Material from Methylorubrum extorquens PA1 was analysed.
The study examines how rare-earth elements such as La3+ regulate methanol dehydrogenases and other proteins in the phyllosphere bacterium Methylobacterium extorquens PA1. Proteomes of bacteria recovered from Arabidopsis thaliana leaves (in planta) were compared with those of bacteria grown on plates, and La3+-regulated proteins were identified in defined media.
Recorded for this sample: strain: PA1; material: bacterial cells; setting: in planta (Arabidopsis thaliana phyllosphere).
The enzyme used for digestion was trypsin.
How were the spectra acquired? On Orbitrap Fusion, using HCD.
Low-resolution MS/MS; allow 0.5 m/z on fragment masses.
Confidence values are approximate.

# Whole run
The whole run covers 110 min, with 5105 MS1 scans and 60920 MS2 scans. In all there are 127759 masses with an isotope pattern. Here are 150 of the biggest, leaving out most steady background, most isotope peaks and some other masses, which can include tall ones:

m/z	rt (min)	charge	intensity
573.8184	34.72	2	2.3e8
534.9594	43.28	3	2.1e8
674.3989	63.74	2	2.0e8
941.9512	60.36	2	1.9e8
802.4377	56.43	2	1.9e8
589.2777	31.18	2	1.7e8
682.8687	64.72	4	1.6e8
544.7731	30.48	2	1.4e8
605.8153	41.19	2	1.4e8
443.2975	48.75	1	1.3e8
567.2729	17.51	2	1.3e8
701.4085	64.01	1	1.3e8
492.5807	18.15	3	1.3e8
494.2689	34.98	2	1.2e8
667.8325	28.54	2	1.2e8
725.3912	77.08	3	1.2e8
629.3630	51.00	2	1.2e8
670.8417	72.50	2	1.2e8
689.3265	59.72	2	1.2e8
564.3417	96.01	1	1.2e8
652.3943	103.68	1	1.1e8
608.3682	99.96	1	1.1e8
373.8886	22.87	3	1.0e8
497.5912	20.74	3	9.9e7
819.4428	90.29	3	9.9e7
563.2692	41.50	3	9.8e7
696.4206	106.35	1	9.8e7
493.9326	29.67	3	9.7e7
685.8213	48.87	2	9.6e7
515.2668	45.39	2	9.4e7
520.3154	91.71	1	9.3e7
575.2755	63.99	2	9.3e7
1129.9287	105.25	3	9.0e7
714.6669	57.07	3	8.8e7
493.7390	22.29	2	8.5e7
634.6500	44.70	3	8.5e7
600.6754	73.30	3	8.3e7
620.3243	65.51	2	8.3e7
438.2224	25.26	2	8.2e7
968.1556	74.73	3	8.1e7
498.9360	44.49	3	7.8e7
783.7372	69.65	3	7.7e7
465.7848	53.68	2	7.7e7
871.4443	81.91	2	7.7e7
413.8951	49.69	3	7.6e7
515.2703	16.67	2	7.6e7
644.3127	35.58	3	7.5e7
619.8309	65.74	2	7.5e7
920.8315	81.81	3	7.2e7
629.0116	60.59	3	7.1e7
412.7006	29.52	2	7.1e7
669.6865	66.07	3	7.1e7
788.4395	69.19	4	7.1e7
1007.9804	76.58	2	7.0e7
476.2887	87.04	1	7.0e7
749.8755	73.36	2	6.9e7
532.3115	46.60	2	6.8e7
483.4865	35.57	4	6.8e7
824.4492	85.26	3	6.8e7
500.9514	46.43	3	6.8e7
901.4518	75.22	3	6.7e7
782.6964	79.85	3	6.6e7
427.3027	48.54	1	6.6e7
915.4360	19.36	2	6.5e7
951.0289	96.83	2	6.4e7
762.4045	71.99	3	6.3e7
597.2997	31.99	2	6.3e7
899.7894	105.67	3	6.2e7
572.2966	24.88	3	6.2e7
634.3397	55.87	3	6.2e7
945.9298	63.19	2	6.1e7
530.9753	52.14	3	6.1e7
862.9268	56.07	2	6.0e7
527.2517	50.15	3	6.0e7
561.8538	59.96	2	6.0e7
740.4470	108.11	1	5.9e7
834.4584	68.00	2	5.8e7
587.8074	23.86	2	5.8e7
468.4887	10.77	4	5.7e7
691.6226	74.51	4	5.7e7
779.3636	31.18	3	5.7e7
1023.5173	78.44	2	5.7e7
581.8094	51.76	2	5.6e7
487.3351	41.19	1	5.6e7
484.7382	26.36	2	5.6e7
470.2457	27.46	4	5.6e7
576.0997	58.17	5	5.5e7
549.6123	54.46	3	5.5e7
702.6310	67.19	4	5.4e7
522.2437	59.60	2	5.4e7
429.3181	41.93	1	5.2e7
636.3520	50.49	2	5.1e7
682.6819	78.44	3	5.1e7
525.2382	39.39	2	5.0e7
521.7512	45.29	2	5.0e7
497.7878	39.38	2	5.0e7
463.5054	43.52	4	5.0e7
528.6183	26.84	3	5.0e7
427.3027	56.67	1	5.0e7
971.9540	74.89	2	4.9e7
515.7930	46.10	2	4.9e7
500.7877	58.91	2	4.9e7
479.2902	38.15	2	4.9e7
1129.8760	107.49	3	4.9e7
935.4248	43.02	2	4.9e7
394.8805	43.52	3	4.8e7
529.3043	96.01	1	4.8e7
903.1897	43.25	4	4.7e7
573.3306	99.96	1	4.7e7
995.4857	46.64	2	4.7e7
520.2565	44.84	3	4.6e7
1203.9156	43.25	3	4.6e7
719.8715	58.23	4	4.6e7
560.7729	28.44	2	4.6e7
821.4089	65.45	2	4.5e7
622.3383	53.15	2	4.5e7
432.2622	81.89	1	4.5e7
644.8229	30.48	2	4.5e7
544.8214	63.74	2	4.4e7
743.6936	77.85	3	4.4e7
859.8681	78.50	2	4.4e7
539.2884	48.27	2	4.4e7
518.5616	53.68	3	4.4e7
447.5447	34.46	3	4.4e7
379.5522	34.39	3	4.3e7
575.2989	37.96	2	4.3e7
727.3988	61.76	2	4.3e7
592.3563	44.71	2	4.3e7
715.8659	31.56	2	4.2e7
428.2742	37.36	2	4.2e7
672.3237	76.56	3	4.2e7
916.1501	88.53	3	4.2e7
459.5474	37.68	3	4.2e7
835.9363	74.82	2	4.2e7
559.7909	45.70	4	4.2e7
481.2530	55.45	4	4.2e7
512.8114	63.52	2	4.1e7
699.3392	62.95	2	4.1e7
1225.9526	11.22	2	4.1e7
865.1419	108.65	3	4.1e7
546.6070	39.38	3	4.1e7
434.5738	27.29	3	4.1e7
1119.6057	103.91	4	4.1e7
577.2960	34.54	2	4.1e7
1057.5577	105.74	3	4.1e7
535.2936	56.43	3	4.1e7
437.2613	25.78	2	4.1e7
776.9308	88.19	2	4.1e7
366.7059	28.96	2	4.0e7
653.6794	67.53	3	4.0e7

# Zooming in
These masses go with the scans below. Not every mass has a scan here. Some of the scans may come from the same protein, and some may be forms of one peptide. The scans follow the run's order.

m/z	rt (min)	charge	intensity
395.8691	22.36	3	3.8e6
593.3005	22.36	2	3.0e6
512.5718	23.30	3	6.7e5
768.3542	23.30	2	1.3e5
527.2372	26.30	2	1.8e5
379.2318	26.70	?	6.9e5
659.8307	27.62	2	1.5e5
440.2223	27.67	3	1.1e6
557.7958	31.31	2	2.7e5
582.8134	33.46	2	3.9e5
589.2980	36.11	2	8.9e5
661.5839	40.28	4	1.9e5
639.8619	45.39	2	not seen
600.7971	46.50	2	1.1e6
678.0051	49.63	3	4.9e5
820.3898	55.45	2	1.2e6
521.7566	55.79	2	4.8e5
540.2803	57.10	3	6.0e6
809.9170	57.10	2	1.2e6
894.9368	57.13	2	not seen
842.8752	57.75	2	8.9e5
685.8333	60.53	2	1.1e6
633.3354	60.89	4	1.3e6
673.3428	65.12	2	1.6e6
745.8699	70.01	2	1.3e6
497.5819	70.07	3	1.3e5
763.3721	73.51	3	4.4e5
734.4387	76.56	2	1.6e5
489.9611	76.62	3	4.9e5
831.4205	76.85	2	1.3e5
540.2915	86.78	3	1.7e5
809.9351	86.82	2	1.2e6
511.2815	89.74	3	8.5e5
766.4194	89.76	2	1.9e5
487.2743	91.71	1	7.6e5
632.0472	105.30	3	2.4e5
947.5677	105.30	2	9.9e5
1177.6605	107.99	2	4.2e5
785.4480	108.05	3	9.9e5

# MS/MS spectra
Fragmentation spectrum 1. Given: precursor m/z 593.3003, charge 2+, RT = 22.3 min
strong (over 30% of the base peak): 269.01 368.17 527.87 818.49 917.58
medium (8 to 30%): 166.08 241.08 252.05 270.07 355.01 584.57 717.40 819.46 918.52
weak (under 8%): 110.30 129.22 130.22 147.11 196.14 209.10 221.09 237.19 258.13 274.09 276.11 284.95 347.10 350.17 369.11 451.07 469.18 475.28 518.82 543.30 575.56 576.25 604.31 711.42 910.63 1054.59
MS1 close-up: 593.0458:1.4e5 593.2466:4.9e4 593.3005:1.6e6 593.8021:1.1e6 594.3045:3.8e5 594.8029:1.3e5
Assigned peaks: y1 147.11, y2 276.11, y4 475.28, y5 604.31, y6 717.40, y7 818.49, y8 917.58, y9 1054.59, y9^2 527.87, b2 269.01, b3 368.17, b4 469.18, b6 711.42, y1-H2O 129.22, y2-H2O 258.13, y9-H2O^2 518.82, b2-NH3 252.05, b3-H2O 350.17, a2 241.08, p-H2O^2 584.57, b3 13C 369.11, y7 13C 819.46, y8 13C 918.52
Possible sequences:
1. MHVTIEQAEK (prob. 99%)
Protein: Formaldehyde-sensing protein EfgA (efgA, P0DX96, Methylorubrum extorquens)

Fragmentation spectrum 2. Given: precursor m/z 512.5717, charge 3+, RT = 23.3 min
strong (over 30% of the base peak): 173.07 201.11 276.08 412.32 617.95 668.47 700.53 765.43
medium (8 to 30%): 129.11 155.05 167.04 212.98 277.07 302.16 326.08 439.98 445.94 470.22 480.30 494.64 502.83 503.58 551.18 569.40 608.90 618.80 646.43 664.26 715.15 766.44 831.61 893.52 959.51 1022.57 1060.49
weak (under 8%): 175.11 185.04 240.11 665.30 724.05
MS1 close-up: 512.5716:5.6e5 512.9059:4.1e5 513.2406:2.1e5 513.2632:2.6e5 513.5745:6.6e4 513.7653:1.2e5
Assigned peaks: y1 175.11, y2 276.08, y4 551.18, y5 664.26, y6 765.43, y7 893.52, y8 1022.57, y9^2 569.40, y10^2 617.95, y10^3 412.32, y11^2 668.47, y11^3 445.94, b2 201.11, b3 302.16, y5-H2O 646.43, y8-H2O^2 502.83, y10-H2O^2 608.90, y12-H2O^2 724.05, a2 173.07, y5 13C 665.30, y6 13C 766.44
Possible sequences:
1. AETPDEKTIC[Carbamidomethyl]DTR (prob. 99%)
Protein: Lysozyme inhibitor LprI-like N-terminal domain-containing protein (KEC54_08655, A0A2N9AUT8, Methylorubrum extorquens)

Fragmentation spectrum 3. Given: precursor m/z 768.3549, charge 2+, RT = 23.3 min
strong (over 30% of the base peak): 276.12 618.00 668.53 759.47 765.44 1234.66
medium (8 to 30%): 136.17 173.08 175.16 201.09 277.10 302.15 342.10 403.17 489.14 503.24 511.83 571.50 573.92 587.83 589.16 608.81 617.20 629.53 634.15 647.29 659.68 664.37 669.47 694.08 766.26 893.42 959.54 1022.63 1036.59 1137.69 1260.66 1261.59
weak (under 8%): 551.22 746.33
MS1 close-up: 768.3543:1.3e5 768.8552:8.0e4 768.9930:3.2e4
Same neutral mass as scan 2, in a different charge state and at about the same time. The peaks in common include that scan's y2, y4, y5, y6, y7, y8, y10^2 and y11^2.
Assigned peaks: y1 175.16, y2 276.12, y4 551.22, y5 664.37, y6 765.44, y7 893.42, y8 1022.63, y8^2 511.83, y9 1137.69, y10 1234.66, y10^2 618.00, y11^2 668.53, b2 201.09, b3 302.15, b11 1260.66, y5-NH3 647.29, a2 173.08, p-H2O^2 759.47, y6 13C 766.26, b11 13C 1261.59
Possible sequences:
1. AETPDEKTIC[Carbamidomethyl]DTR (prob. 99%)
Protein: Lysozyme inhibitor LprI-like N-terminal domain-containing protein (KEC54_08655, A0A2N9AUT8, Methylorubrum extorquens)

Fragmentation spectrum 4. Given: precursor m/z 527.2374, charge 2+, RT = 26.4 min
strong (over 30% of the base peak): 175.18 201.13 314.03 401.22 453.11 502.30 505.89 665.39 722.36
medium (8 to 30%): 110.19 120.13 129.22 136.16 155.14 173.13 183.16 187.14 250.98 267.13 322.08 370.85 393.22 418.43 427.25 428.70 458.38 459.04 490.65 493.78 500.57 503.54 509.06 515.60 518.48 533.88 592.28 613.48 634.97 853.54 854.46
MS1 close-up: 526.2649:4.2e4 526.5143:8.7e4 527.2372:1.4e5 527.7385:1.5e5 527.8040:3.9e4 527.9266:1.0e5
Assigned peaks: y1 175.18, y3 401.22, y4 502.30, y5 665.39, y6 722.36, y7 853.54, y7^2 427.25, b2 201.13, b2-H2O 183.16, a2 173.13, p-H2O^2 518.48, imm. Y 136.16
Possible sequences:
1. EAMGYTPER (prob. 99%)
Protein: Ferrochelatase (hemH, A0AAX3WL88, Methylorubrum extorquens)

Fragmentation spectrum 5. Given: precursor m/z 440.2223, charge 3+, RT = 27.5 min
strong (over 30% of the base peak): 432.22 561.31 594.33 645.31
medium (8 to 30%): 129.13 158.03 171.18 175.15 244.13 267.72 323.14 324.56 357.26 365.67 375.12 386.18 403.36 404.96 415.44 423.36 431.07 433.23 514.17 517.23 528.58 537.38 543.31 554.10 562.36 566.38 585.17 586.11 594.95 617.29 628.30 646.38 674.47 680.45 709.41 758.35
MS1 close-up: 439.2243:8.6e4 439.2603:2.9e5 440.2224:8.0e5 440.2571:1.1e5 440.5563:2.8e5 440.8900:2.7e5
Assigned peaks: y1 175.15, y3 375.12, y4 432.22, y5 561.31, y6 674.47, y9^2 537.38, y10^2 594.33, b4 517.23, b5 645.31, b5^2 323.14, b6 758.35, y3-H2O 357.26, y5-H2O 543.31, y4 13C 433.23, y5 13C 562.36, b5 13C 646.38
Possible sequences:
1. MNRDQIEGSLR (prob. 99%)
Protein: CsbD family protein (BK022_12060, A0A1S1P5S2, Methylorubrum extorquens)

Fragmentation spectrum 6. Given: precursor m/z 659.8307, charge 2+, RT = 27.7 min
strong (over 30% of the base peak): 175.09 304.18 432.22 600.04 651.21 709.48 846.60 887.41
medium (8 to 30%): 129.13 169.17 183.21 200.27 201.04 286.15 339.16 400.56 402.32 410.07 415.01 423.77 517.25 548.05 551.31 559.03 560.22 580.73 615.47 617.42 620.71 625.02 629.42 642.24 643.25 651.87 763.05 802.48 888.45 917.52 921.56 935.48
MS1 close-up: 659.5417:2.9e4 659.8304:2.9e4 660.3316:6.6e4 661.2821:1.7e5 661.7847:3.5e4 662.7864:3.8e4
Same neutral mass as scan 5, at another charge and at about the same time. The peaks in common include that scan's b4, y1 and y4.
Assigned peaks: y1 175.09, y4 432.22, y7 802.48, y8 917.52, b3 402.32, b4 517.25, b7 887.41, p-H2O^2 651.21, b7 13C 888.45
Possible sequences:
1. MNRDQIEGSLR (prob. 90%)
Protein: CsbD family protein (BK022_12060, A0A1S1P5S2, Methylorubrum extorquens)

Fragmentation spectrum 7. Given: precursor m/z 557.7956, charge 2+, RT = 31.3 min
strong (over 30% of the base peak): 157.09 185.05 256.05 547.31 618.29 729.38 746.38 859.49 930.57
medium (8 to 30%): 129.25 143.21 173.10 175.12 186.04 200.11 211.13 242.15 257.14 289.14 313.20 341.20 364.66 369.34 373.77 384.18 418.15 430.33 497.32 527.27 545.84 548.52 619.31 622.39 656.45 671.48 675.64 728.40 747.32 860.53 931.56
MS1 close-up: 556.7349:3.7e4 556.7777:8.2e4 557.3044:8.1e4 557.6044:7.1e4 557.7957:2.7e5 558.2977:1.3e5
Assigned peaks: y1 175.12, y2 289.14, y3 418.15, y4 547.31, y5 618.29, y6 746.38, y6^2 373.77, y7 859.49, y7^2 430.33, y8 930.57, b2 185.05, b3 256.05, b4 369.34, b5 497.32, y6-H2O 728.40, a4 341.20, a2 or y1-H2O 157.09, y5 13C 619.31, y6 13C 747.32, y7 13C 860.53, y8 13C 931.56
Possible sequences:
1. ALALQAEENR (prob. 99%)
Protein: CsbD family protein (BK022_12060, A0A1S1P5S2, Methylorubrum extorquens)

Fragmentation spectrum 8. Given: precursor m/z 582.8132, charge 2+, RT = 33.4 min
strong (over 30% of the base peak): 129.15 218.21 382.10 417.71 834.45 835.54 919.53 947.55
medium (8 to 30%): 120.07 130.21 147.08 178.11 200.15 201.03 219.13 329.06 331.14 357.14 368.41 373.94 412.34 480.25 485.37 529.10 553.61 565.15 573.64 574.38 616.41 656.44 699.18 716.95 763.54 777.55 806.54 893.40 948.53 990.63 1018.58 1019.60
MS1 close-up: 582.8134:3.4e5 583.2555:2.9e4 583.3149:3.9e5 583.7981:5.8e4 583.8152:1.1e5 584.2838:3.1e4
Assigned peaks: y1 147.08, y2 218.21, b3 357.14, b4 485.37, b5 616.41, b6 763.54, b6^2 382.10, b7 834.45, b7^2 417.71, b8 947.55, b9 1018.58, a1 129.15, y2-H2O or a2 200.15, a8 or y8-H2O 919.53, y9-H2O or a9 990.63, imm. F 120.07, b7 13C 835.54, b8 13C 948.53, b9 13C 1019.60
Possible sequences:
1. RAEQMFAIAK (prob. 99%)
Protein: Putative ATP-independent RNA helicase, DEAD/DEAH-box family protein (TK0001_0872, A0A2N9AJF3, Methylorubrum extorquens)

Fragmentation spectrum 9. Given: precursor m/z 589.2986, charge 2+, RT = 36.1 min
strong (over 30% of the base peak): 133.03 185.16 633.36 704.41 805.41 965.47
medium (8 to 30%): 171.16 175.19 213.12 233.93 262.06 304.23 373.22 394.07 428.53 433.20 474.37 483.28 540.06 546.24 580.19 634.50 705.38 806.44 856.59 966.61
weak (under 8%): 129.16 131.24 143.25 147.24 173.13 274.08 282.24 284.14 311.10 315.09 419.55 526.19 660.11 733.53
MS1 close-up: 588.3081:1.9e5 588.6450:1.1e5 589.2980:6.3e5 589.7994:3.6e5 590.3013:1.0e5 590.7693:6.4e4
Assigned peaks: y1 175.19, y2 304.23, y3 433.20, y4 546.24, y5 633.36, y6 704.41, y7 805.41, y8 965.47, y8^2 483.28, y9^2 540.06, b2 213.12, b3 373.22, b4 474.37, a2 185.16, p-H2O^2 580.19, y5 13C 634.50, y6 13C 705.38, y7 13C 806.44, y8 13C 966.61
Possible sequences:
1. VLC[Carbamidomethyl]TASLEER (prob. 99%)
Protein: Ribonuclease PH (rph, A9VZR7, Methylorubrum extorquens)

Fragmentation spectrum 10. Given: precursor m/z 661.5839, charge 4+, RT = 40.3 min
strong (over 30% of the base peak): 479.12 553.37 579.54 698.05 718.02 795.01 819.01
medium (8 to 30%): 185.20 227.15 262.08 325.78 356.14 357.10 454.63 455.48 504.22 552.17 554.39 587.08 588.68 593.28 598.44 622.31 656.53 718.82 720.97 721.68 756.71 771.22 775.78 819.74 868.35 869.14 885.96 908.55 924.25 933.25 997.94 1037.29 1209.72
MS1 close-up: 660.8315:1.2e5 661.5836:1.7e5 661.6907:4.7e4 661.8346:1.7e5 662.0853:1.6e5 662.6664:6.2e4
Assigned peaks: y2 262.08, y12^2 718.02, y12^3 479.12, y13^2 775.78, y14^2 819.01, y15^2 868.35, y15^3 579.54, y16^2 933.25, y17^2 997.94, y18^3 698.05, b3 357.10, b5 553.37, b6^2 325.78, b8 908.55, b9^2 504.22, b11 1209.72, b14^2 771.22, b16^2 885.96, b20^3 756.71, b21^3 795.01, b2-NH3 227.15, b5 13C 554.39
Possible sequences:
1. SRIPVPEEVSDPAYETSRRPDSR (prob. 99%)
Protein: Putative ATP-independent RNA helicase, DEAD/DEAH-box family protein (TK0001_0872, A0A2N9AJF3, Methylorubrum extorquens)

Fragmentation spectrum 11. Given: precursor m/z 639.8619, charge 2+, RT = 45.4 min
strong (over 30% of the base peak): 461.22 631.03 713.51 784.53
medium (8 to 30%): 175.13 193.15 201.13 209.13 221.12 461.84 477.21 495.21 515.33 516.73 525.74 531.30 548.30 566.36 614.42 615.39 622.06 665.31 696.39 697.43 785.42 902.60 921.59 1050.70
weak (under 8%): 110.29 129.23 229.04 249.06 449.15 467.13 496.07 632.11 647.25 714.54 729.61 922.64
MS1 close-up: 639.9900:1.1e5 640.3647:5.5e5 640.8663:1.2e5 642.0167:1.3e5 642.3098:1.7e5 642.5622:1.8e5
Assigned peaks: y1 175.13, y4 515.33, y5 614.42, y6 713.51, y7 784.53, y8 921.59, y8^2 461.22, y9 1050.70, y9^2 525.74, b2 229.04, b4 495.21, b5 566.36, b6 665.31, y6-NH3 696.39, b4-H2O 477.21, b5-H2O 548.30, b6-H2O 647.25, a2 201.13, a4 467.13, p-H2O^2 631.03, y5 13C 615.39, y6 13C 714.54, y7 13C 785.42, y8 13C 922.64
Possible sequences:
1. EVEHAVVNILR (prob. 99%)
Protein: Putative ATP-independent RNA helicase, DEAD/DEAH-box family protein (TK0001_0872, A0A2N9AJF3, Methylorubrum extorquens)

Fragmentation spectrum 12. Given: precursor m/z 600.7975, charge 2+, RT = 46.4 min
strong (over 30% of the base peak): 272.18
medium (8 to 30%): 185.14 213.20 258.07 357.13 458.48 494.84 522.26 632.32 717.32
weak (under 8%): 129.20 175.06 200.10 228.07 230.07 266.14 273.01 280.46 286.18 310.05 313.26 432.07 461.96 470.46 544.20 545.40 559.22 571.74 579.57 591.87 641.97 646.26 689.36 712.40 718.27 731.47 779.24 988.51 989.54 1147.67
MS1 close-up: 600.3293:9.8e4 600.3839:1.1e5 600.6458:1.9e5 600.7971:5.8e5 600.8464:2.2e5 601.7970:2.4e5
Assigned peaks: y1 175.06, y2 272.18, y6 632.32, y7 731.47, y9 988.51, y9^2 494.84, y10^2 544.20, b2 213.20, y7-H2O^2 357.13, a2 185.14, p-H2O^2 591.87
Possible sequences:
1. IVPC[Carbamidomethyl]VGGMDPR (prob. 99%)
Protein: Putative ATP-independent RNA helicase, DEAD/DEAH-box family protein (TK0001_0872, A0A2N9AJF3, Methylorubrum extorquens)

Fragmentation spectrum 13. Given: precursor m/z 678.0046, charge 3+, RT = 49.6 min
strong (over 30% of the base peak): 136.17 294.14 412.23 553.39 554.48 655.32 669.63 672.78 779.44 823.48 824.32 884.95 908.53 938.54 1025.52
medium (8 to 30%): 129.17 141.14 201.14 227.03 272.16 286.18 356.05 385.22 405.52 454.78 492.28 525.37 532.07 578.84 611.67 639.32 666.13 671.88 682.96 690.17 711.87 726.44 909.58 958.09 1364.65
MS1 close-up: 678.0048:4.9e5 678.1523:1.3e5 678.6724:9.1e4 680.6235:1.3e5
Relative to scan 10, this peptide measures about 611.31 Da lighter. The peaks in common include that scan's b5 and b8. Shifted by that mass, divided by the ion's charge: that scan's y12^2 to 412.23 (y7^2 here).
Assigned peaks: y4 492.28, y5 655.32, y6 726.44, y7 823.48, y7^2 412.23, y8 938.54, y9 1025.52, b5 553.39, b7 779.44, b8 908.53, b8^2 454.78, y12-H2O 1364.65, y12-H2O^2 682.96, a5 525.37, imm. Y 136.17, b5 13C 554.48, y7 13C 824.32, b8 13C 909.58
Possible sequences:
1. SRIPVPEEVSDPAYETSR (prob. 99%)
Protein: Putative ATP-independent RNA helicase, DEAD/DEAH-box family protein (TK0001_0872, A0A2N9AJF3, Methylorubrum extorquens)

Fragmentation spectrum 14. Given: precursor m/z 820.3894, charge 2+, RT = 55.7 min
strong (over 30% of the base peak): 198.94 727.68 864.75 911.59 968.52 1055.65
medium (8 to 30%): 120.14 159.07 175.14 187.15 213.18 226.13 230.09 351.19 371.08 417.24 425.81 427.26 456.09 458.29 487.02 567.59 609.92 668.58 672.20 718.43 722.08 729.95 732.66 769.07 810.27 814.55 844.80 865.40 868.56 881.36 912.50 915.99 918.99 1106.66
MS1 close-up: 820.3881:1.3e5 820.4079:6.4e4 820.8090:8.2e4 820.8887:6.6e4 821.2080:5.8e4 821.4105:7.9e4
Assigned peaks: y1 175.14, y3 417.24, y7 814.55, y8 911.59, y9 968.52, y10 1055.65, y13^2 727.68, b2 187.15, imm. W 159.07, y8 13C 912.50
Possible sequences:
1. VSPDWSGPPNADEIR (prob. 99%)
Protein: Putative ATP-independent RNA helicase, DEAD/DEAH-box family protein (TK0001_0872, A0A2N9AJF3, Methylorubrum extorquens)

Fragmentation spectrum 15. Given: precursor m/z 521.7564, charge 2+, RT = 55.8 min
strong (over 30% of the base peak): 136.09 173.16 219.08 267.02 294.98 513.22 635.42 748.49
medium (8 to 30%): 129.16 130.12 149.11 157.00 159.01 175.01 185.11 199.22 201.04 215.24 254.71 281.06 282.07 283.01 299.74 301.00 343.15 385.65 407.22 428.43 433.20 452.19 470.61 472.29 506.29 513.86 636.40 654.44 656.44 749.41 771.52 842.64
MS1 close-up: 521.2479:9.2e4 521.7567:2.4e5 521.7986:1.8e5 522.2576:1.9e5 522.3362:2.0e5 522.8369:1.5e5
Assigned peaks: y1 175.01, y3 407.22, y4 506.29, y5 635.42, y6 748.49, b2 294.98, a2 267.02, p-H2O^2 513.22, y6 13C 749.41
Possible sequences:
1. YMLEVTMR (prob. 99%)
Protein: NADH dehydrogenase (Ubiquinone) (Mchl_0755, B7L0F1, Methylorubrum extorquens)

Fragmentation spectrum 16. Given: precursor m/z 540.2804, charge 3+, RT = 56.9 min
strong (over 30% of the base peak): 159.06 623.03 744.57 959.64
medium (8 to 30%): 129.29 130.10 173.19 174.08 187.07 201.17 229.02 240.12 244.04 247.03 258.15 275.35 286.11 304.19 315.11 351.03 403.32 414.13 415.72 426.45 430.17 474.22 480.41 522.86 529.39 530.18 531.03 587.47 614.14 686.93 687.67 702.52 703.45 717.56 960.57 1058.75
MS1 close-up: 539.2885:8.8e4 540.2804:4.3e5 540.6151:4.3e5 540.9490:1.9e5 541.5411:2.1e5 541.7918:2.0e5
Assigned peaks: y2 275.35, y3 403.32, y5 587.47, y6 702.52, y9 959.64, y9^2 480.41, y10 1058.75, y10^2 530.18, y11^2 623.03, y11^3 415.72, y13^2 686.93, y14^2 744.57, b2 247.03, b3 304.19, b3-H2O 286.11, imm. W 159.06, y6 13C 703.45, y9 13C 960.57
Possible sequences:
1. MDGAWVGSIDIAQKK (prob. 99%)
Protein: Formaldehyde-sensing protein EfgA (efgA, P0DX96, Methylorubrum extorquens)

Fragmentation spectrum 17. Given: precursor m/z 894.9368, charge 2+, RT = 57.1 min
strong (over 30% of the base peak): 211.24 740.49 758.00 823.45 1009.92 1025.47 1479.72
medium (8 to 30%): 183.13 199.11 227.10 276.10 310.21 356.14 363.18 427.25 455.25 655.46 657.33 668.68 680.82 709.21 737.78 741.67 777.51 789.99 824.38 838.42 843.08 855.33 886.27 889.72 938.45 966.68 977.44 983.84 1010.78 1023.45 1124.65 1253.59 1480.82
Against scan 13, this peptide measures about 243.13 Da lighter. The peaks in common include scan 13's y5, y7, y8 and y9. Moved by the same mass: scan 13's b5 to 310.21 (b3 here).
Assigned peaks: y3 363.18, y5 655.46, y7 823.45, y8 938.45, y9 1025.47, y10 1124.65, y11 1253.59, y13 1479.72, y13^2 740.49, y14^2 789.99, y15^2 838.42, b2 211.24, b3 310.21, b9 966.68, a2 183.13, p-H2O^2 886.27, y7 13C 824.38, y13 13C 1480.82
Possible sequences:
1. IPVPEEVSDPAYETSR (prob. 99%)
Protein: Putative ATP-independent RNA helicase, DEAD/DEAH-box family protein (TK0001_0872, A0A2N9AJF3, Methylorubrum extorquens)

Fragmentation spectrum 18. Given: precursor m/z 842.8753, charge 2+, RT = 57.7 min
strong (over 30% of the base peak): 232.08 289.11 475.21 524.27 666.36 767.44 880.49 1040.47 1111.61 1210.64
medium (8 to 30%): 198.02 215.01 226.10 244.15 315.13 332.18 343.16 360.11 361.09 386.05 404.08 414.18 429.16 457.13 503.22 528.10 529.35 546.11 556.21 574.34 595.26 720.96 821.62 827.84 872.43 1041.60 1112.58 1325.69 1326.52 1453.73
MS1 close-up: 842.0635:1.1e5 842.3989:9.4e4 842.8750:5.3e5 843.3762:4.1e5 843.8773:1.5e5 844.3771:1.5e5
Assigned peaks: y3 361.09, y4 524.27, y5 595.26, y6 666.36, y7 767.44, y8 880.49, y9 1040.47, y10 1111.61, y11 1210.64, y12 1325.69, y14 1453.73, b3 289.11, b4 360.11, b5 475.21, b6 574.34, b5-H2O 457.13, b6-H2O 556.21, a4 332.18, b2 or y2 232.08, y3-H2O or b4-NH3 343.16, y9 13C 1041.60, y10 13C 1112.58, y12 13C 1326.52
Possible sequences:
1. AC[Carbamidomethyl]GADVAC[Carbamidomethyl]LTAAYEGR (prob. 99%)
Protein: Lysozyme inhibitor LprI-like N-terminal domain-containing protein (KEC54_08655, A0A2N9AUT8, Methylorubrum extorquens)

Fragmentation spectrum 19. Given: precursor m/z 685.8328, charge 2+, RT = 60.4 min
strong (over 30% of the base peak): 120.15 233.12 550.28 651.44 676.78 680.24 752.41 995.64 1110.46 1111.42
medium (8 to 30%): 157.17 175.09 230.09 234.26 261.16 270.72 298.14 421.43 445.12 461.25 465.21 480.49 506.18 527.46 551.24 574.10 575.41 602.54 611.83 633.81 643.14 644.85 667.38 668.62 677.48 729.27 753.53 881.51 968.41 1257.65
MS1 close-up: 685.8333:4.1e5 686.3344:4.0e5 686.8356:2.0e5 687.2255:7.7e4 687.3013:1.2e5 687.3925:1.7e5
Assigned peaks: y1 175.09, y4 550.28, y5 651.44, y6 752.41, y7 881.51, y8 995.64, y9 1110.46, y10 1257.65, b2 261.16, b8 968.41, y1-H2O 157.17, a2 233.12, p-H2O^2 676.78, imm. F 120.15, y4 13C 551.24, y6 13C 753.53, y9 13C 1111.42
Possible sequences:
1. IFDNETTFEVR (prob. 99%)
Protein: Putative ATP-independent RNA helicase, DEAD/DEAH-box family protein (TK0001_0872, A0A2N9AJF3, Methylorubrum extorquens)

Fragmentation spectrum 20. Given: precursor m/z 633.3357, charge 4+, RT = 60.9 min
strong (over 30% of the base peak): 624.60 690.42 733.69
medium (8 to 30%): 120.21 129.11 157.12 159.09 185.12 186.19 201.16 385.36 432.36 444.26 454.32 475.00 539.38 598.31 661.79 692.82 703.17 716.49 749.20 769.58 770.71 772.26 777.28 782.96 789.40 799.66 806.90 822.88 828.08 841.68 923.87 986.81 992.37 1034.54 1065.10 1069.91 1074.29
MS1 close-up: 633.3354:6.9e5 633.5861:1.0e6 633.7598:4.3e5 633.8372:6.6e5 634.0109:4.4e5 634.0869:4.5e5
Assigned peaks: -
Possible sequences: unknown

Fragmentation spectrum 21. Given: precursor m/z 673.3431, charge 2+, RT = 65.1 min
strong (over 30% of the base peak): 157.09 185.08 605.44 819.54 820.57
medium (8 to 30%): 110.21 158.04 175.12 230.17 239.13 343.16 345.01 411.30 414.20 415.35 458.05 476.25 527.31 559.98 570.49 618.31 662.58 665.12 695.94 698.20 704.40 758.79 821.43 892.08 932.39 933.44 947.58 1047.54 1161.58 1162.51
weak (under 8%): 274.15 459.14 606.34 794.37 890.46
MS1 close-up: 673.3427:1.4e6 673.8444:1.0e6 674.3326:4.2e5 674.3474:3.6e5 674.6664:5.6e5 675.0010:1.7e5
Assigned peaks: y1 175.12, y2 274.15, y4 476.25, y5 605.44, y6 704.40, y7 819.54, y8 932.39, y9 1047.54, y10 1161.58, b2 185.08, b4 414.20, b5 527.31, a2 or y1-H2O 157.09, y5 13C 606.34, y7 13C 820.57
Possible sequences:
1. ALNDLDVEMAVR (prob. 99%)
Protein: Lysozyme inhibitor LprI-like N-terminal domain-containing protein (KEC54_08655, A0A2N9AUT8, Methylorubrum extorquens)

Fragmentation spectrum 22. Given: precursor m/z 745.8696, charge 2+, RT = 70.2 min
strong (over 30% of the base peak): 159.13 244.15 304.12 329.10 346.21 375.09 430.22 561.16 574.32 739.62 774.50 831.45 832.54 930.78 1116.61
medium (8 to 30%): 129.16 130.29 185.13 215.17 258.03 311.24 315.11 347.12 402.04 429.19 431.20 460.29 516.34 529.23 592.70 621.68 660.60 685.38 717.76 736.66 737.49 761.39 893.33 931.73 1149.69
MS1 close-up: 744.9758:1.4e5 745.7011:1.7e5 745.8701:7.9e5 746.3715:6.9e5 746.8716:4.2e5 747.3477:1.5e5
Relative to scan 16, this peptide measures about 128.09 Da lighter. Recurring here: scan 16's b3. Moved by the same mass: scan 16's y6 to 574.32 (y5 here), y9 to 831.45 (y8 here).
Assigned peaks: y3 346.21, y5 574.32, y7 774.50, y8 831.45, y10 1116.61, b3 304.12, b4 375.09, b5 561.16, y1-H2O 129.16, p-H2O^2 736.66, imm. W 159.13, y8 13C 832.54
Possible sequences:
1. MDGAWVGSIDIAQK (prob. 99%)
Protein: Formaldehyde-sensing protein EfgA (efgA, P0DX96, Methylorubrum extorquens)

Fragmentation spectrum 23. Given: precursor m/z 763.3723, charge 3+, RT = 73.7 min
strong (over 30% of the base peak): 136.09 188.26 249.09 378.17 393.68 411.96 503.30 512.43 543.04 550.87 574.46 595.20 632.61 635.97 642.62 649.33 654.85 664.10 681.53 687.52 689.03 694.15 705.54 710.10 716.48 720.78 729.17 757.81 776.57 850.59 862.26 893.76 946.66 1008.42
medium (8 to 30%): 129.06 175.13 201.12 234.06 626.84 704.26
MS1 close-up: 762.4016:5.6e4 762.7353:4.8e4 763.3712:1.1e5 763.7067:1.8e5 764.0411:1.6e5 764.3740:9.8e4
Assigned peaks: y1 175.13, y4 503.30, y5 574.46, y6 705.54, y7 776.57, b6 681.53, b9 1008.42, b11^2 635.97, b16^2 893.76, b11-H2O^2 626.84, p-H2O^3 757.81, imm. Y 136.09
Possible sequences:
1. VSPPYHDDPVYIEAMAQSIR (prob. 99%)
Protein: Ferrochelatase (hemH, A0AAX3WL88, Methylorubrum extorquens)

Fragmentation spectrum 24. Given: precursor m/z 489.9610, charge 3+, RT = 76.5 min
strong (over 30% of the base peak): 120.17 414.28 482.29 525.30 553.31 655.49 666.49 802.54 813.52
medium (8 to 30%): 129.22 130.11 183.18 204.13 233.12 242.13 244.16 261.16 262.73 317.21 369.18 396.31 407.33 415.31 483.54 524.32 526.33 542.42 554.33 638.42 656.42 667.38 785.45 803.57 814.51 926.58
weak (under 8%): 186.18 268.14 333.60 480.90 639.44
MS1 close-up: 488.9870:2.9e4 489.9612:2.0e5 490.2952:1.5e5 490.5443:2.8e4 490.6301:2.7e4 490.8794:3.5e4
Assigned peaks: y2 204.13, y3 317.21, y4 414.28, y5 542.42, y6 655.49, y7 802.54, b3 369.18, b4 482.29, b4^2 242.13, b5 553.31, b6 666.49, b6^2 333.60, b7 813.52, b7^2 407.33, b8 926.58, y2-H2O 186.18, y4-H2O 396.31, y5-H2O 524.32, y7-NH3 785.45, b5-H2O^2 268.14, a1 or y1-H2O 129.22, y5-NH3 or a5 525.30, y6-NH3 or a6 638.42, imm. F 120.17, y4 13C 415.31, b5 13C 554.33, b6 13C 667.38, y7 13C 803.57, b7 13C 814.51
Possible sequences:
1. RPDLALFLQPLGK (prob. 99%)
Protein: NADH dehydrogenase (Ubiquinone) (Mchl_0755, B7L0F1, Methylorubrum extorquens)

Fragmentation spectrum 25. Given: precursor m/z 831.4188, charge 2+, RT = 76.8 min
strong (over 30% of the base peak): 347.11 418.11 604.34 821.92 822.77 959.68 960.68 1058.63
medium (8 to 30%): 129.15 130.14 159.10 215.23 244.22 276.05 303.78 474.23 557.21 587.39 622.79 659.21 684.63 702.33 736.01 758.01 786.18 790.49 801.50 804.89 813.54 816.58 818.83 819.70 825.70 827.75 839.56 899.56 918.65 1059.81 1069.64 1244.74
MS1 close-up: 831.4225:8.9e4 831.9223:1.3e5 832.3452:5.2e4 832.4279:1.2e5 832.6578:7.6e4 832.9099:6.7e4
Compared with scan 16, this peptide measures about 43.00 Da heavier. Recurring here: scan 16's y5, y6, y9, y10 and y11^2. Shifted by that mass: that scan's b3 to 347.11.
Assigned peaks: y4 474.23, y5 587.39, y6 702.33, y9 959.68, y10 1058.63, y11 1244.74, y11^2 622.79, b3 347.11, b4 418.11, b5 604.34, y1-H2O 129.15, p-H2O^2 822.77, imm. W 159.10, y9 13C 960.68, y10 13C 1059.81
Possible sequences:
1. [Carbamyl]-MDGAWVGSIDIAQKK (prob. 90%)
Protein: Formaldehyde-sensing protein EfgA (efgA, P0DX96, Methylorubrum extorquens)

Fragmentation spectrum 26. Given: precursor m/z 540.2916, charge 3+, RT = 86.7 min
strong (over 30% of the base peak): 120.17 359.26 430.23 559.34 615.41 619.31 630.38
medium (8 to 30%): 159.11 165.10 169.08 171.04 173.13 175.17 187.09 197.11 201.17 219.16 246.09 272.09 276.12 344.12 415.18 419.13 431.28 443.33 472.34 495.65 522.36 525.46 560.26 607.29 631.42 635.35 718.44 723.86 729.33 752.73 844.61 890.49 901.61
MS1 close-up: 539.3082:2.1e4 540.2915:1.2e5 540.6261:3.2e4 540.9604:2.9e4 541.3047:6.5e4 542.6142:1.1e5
Assigned peaks: y1 175.17, y2 246.09, y3 359.26, y4 430.23, y5 559.34, y6 630.38, y7 729.33, y8 844.61, y9 901.61, b2 276.12, b4 472.34, b5 619.31, b6 718.44, b8 890.49, imm. F 120.17, y4 13C 431.28, y5 13C 560.26, y6 13C 631.42
Possible sequences:
1. FQPVFVGDVAEAIAR (prob. 99%)
Protein: NADH dehydrogenase (Ubiquinone) (Mchl_0755, B7L0F1, Methylorubrum extorquens)

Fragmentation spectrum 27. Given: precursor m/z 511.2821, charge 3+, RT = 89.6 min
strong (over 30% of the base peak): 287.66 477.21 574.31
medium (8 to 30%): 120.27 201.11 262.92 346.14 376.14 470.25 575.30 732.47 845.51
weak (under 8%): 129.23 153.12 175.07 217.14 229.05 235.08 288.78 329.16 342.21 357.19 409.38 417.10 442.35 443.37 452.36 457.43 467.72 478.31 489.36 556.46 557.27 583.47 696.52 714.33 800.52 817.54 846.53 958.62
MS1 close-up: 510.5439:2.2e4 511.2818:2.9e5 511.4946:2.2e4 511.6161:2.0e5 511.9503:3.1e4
Assigned peaks: y1 175.07, y3 346.14, y4 477.21, y5 574.31, y5^2 287.66, y7 800.52, b2 262.92, b3 376.14, b4 489.36, b6 732.47, b7 845.51, b8 958.62, y3-NH3 329.16, y5-NH3 557.27, a2 235.08, y4 13C 478.31, y5 13C 575.30, b7 13C 846.53
Possible sequences:
1. FDILKDLLPMGNR (prob. 99%)
Protein: Lysozyme inhibitor LprI-like N-terminal domain-containing protein (KEC54_08655, A0A2N9AUT8, Methylorubrum extorquens)

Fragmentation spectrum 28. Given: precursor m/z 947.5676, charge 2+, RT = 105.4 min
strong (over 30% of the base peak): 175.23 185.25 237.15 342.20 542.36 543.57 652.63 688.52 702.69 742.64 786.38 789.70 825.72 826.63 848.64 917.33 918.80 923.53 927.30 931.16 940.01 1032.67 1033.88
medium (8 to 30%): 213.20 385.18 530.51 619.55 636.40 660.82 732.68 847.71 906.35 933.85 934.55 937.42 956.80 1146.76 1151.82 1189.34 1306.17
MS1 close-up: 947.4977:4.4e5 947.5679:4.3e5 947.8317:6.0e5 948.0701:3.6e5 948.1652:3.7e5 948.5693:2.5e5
Assigned peaks: y5 542.36, y8 825.72, b2 213.20, b3 342.20, b7 742.64, b9 956.80, a2 185.25
Possible sequences:
1. VIEIADTLTLGLLPANLK (prob. 90%)
Protein: NADH dehydrogenase (Ubiquinone) (Mchl_0755, B7L0F1, Methylorubrum extorquens)

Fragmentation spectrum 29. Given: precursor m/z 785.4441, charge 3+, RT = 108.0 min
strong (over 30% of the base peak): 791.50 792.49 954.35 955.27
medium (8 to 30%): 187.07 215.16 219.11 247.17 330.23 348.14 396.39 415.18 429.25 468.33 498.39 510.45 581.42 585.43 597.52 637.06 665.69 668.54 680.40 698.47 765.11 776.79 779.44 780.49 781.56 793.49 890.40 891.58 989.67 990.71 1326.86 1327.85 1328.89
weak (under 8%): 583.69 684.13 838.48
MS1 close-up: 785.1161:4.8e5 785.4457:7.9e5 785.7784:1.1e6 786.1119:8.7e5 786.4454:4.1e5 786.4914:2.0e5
Assigned peaks: y6 791.50, y6^2 396.39, y7 890.40, y8 989.67, b2 215.16, b4 415.18, b6 585.43, b7 698.47, b10^2 498.39, b12^2 583.69, b5-H2O 510.45, a2 187.07, y12^2 or b7-H2O 680.40, y6 13C 792.49, y7 13C 891.58
Possible sequences:
1. TIEALGIVPTAVEAVVPGYLWR (prob. 99%)
Protein: NADH dehydrogenase (Ubiquinone) (Mchl_0755, B7L0F1, Methylorubrum extorquens)

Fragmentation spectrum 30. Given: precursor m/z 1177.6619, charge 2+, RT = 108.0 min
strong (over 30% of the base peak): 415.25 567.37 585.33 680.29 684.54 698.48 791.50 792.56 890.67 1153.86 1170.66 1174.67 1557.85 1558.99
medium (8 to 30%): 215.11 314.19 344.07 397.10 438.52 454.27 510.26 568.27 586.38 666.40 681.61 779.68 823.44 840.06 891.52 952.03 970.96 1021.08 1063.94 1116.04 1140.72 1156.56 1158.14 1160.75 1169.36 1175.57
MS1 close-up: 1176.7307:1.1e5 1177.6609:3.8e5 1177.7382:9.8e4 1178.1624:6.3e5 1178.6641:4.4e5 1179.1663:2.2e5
Same neutral mass as scan 29, in a different charge state and at about the same time. Shared peaks include scan 29's b2, b4, b6, b7, y6 and y7.
Assigned peaks: y6 791.50, y7 890.67, y14 1557.85, y14^2 779.68, y18^2 970.96, b2 215.11, b4 415.25, b6 585.33, b7 698.48, b5-H2O 510.26, b6-H2O 567.37, b3 or y2-NH3 344.07, y12^2 or b7-H2O 680.29, b6-H2O 13C 568.27, b6 13C 586.38, y6 13C 792.56, y14 13C 1558.99
Possible sequences:
1. TIEALGIVPTAVEAVVPGYLWR (prob. 90%)
Protein: NADH dehydrogenase (Ubiquinone) (Mchl_0755, B7L0F1, Methylorubrum extorquens)

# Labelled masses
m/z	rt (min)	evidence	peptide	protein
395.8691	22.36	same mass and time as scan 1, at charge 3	MHVTIEQAEK	efgA
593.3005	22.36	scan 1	MHVTIEQAEK	efgA
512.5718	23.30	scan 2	AETPDEKTIC[Carbamidomethyl]DTR	Lysozyme inhibitor LprI-like N-terminal domain-containing protein (A0A2N9AUT8)
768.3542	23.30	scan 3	AETPDEKTIC[Carbamidomethyl]DTR	Lysozyme inhibitor LprI-like N-terminal domain-containing protein (A0A2N9AUT8)
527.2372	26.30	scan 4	EAMGYTPER	hemH
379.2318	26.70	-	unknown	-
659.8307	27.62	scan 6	MNRDQIEGSLR	CsbD family protein (A0A1S1P5S2)
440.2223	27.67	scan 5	MNRDQIEGSLR	CsbD family protein (A0A1S1P5S2)
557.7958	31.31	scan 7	ALALQAEENR	CsbD family protein (A0A1S1P5S2)
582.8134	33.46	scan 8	RAEQMFAIAK	Putative ATP-independent RNA helicase, DEAD/DEAH-box family protein (A0A2N9AJF3)
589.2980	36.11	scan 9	VLC[Carbamidomethyl]TASLEER	rph
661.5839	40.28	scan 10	SRIPVPEEVSDPAYETSRRPDSR	Putative ATP-independent RNA helicase, DEAD/DEAH-box family protein (A0A2N9AJF3)
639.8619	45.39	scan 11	EVEHAVVNILR	Putative ATP-independent RNA helicase, DEAD/DEAH-box family protein (A0A2N9AJF3)
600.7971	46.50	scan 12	IVPC[Carbamidomethyl]VGGMDPR	Putative ATP-independent RNA helicase, DEAD/DEAH-box family protein (A0A2N9AJF3)
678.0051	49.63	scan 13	SRIPVPEEVSDPAYETSR	Putative ATP-independent RNA helicase, DEAD/DEAH-box family protein (A0A2N9AJF3)
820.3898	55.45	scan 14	VSPDWSGPPNADEIR	Putative ATP-independent RNA helicase, DEAD/DEAH-box family protein (A0A2N9AJF3)
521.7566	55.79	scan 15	YMLEVTMR	NADH dehydrogenase (Ubiquinone) (B7L0F1)
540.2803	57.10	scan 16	MDGAWVGSIDIAQKK	efgA
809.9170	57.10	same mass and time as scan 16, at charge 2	MDGAWVGSIDIAQKK	efgA
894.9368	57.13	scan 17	IPVPEEVSDPAYETSR	Putative ATP-independent RNA helicase, DEAD/DEAH-box family protein (A0A2N9AJF3)
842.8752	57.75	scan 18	AC[Carbamidomethyl]GADVAC[Carbamidomethyl]LTAAYEGR	Lysozyme inhibitor LprI-like N-terminal domain-containing protein (A0A2N9AUT8)
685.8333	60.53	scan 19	IFDNETTFEVR	Putative ATP-independent RNA helicase, DEAD/DEAH-box family protein (A0A2N9AJF3)
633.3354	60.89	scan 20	unknown	-
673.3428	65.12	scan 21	ALNDLDVEMAVR	Lysozyme inhibitor LprI-like N-terminal domain-containing protein (A0A2N9AUT8)
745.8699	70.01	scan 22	MDGAWVGSIDIAQK	efgA
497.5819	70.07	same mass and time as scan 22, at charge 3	MDGAWVGSIDIAQK	efgA
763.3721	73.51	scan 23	VSPPYHDDPVYIEAMAQSIR	hemH
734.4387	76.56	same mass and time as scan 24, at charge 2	RPDLALFLQPLGK	NADH dehydrogenase (Ubiquinone) (B7L0F1)
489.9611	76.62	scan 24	RPDLALFLQPLGK	NADH dehydrogenase (Ubiquinone) (B7L0F1)
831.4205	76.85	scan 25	[Carbamyl]-MDGAWVGSIDIAQKK	efgA
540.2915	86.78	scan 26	FQPVFVGDVAEAIAR	NADH dehydrogenase (Ubiquinone) (B7L0F1)
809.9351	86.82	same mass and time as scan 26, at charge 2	FQPVFVGDVAEAIAR	NADH dehydrogenase (Ubiquinone) (B7L0F1)
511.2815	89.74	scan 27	FDILKDLLPMGNR	Lysozyme inhibitor LprI-like N-terminal domain-containing protein (A0A2N9AUT8)
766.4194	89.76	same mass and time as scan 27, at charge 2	FDILKDLLPMGNR	Lysozyme inhibitor LprI-like N-terminal domain-containing protein (A0A2N9AUT8)
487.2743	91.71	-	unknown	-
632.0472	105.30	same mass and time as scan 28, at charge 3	VIEIADTLTLGLLPANLK	NADH dehydrogenase (Ubiquinone) (B7L0F1)
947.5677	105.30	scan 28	VIEIADTLTLGLLPANLK	NADH dehydrogenase (Ubiquinone) (B7L0F1)
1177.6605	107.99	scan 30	TIEALGIVPTAVEAVVPGYLWR	NADH dehydrogenase (Ubiquinone) (B7L0F1)
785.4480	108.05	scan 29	TIEALGIVPTAVEAVVPGYLWR	NADH dehydrogenase (Ubiquinone) (B7L0F1)

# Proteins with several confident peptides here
- Scans 1, 16, 22 and 25: 3 peptides of Formaldehyde-sensing protein EfgA (efgA, P0DX96, Methylorubrum extorquens). These scans cover residues 1-10 and 43-57 of its 144 residues.
- Scans 2, 3, 18, 21 and 27: 4 peptides of Lysozyme inhibitor LprI-like N-terminal domain-containing protein (KEC54_08655, A0A2N9AUT8, Methylorubrum extorquens). These scans cover residues 28-65 and 81-96 of its 113 residues.
- Scans 4 and 23: 2 peptides of Ferrochelatase (hemH, A0AAX3WL88, Methylorubrum extorquens). These scans cover residues 189-208 and 252-260 of its 356 residues.
- Scans 5, 6 and 7: 2 peptides of CsbD family protein (BK022_12060, A0A1S1P5S2, Methylorubrum extorquens). These scans cover residues 1-11 and 107-116 of its 138 residues.
- Scans 8, 10, 11, 12, 13, 14, 17 and 19: 8 peptides of Putative ATP-independent RNA helicase, DEAD/DEAH-box family protein (TK0001_0872, A0A2N9AJF3, Methylorubrum extorquens). These scans cover residues 103-113, 228-238, 353-377, 428-450 and 504-514 of its 568 residues.
- Scans 15, 24, 26, 28, 29 and 30: 5 peptides of NADH dehydrogenase (Ubiquinone) (Mchl_0755, B7L0F1, Methylorubrum extorquens). These scans cover residues 49-61, 197-211, 239-246, 264-281 and 306-327 of its 389 residues.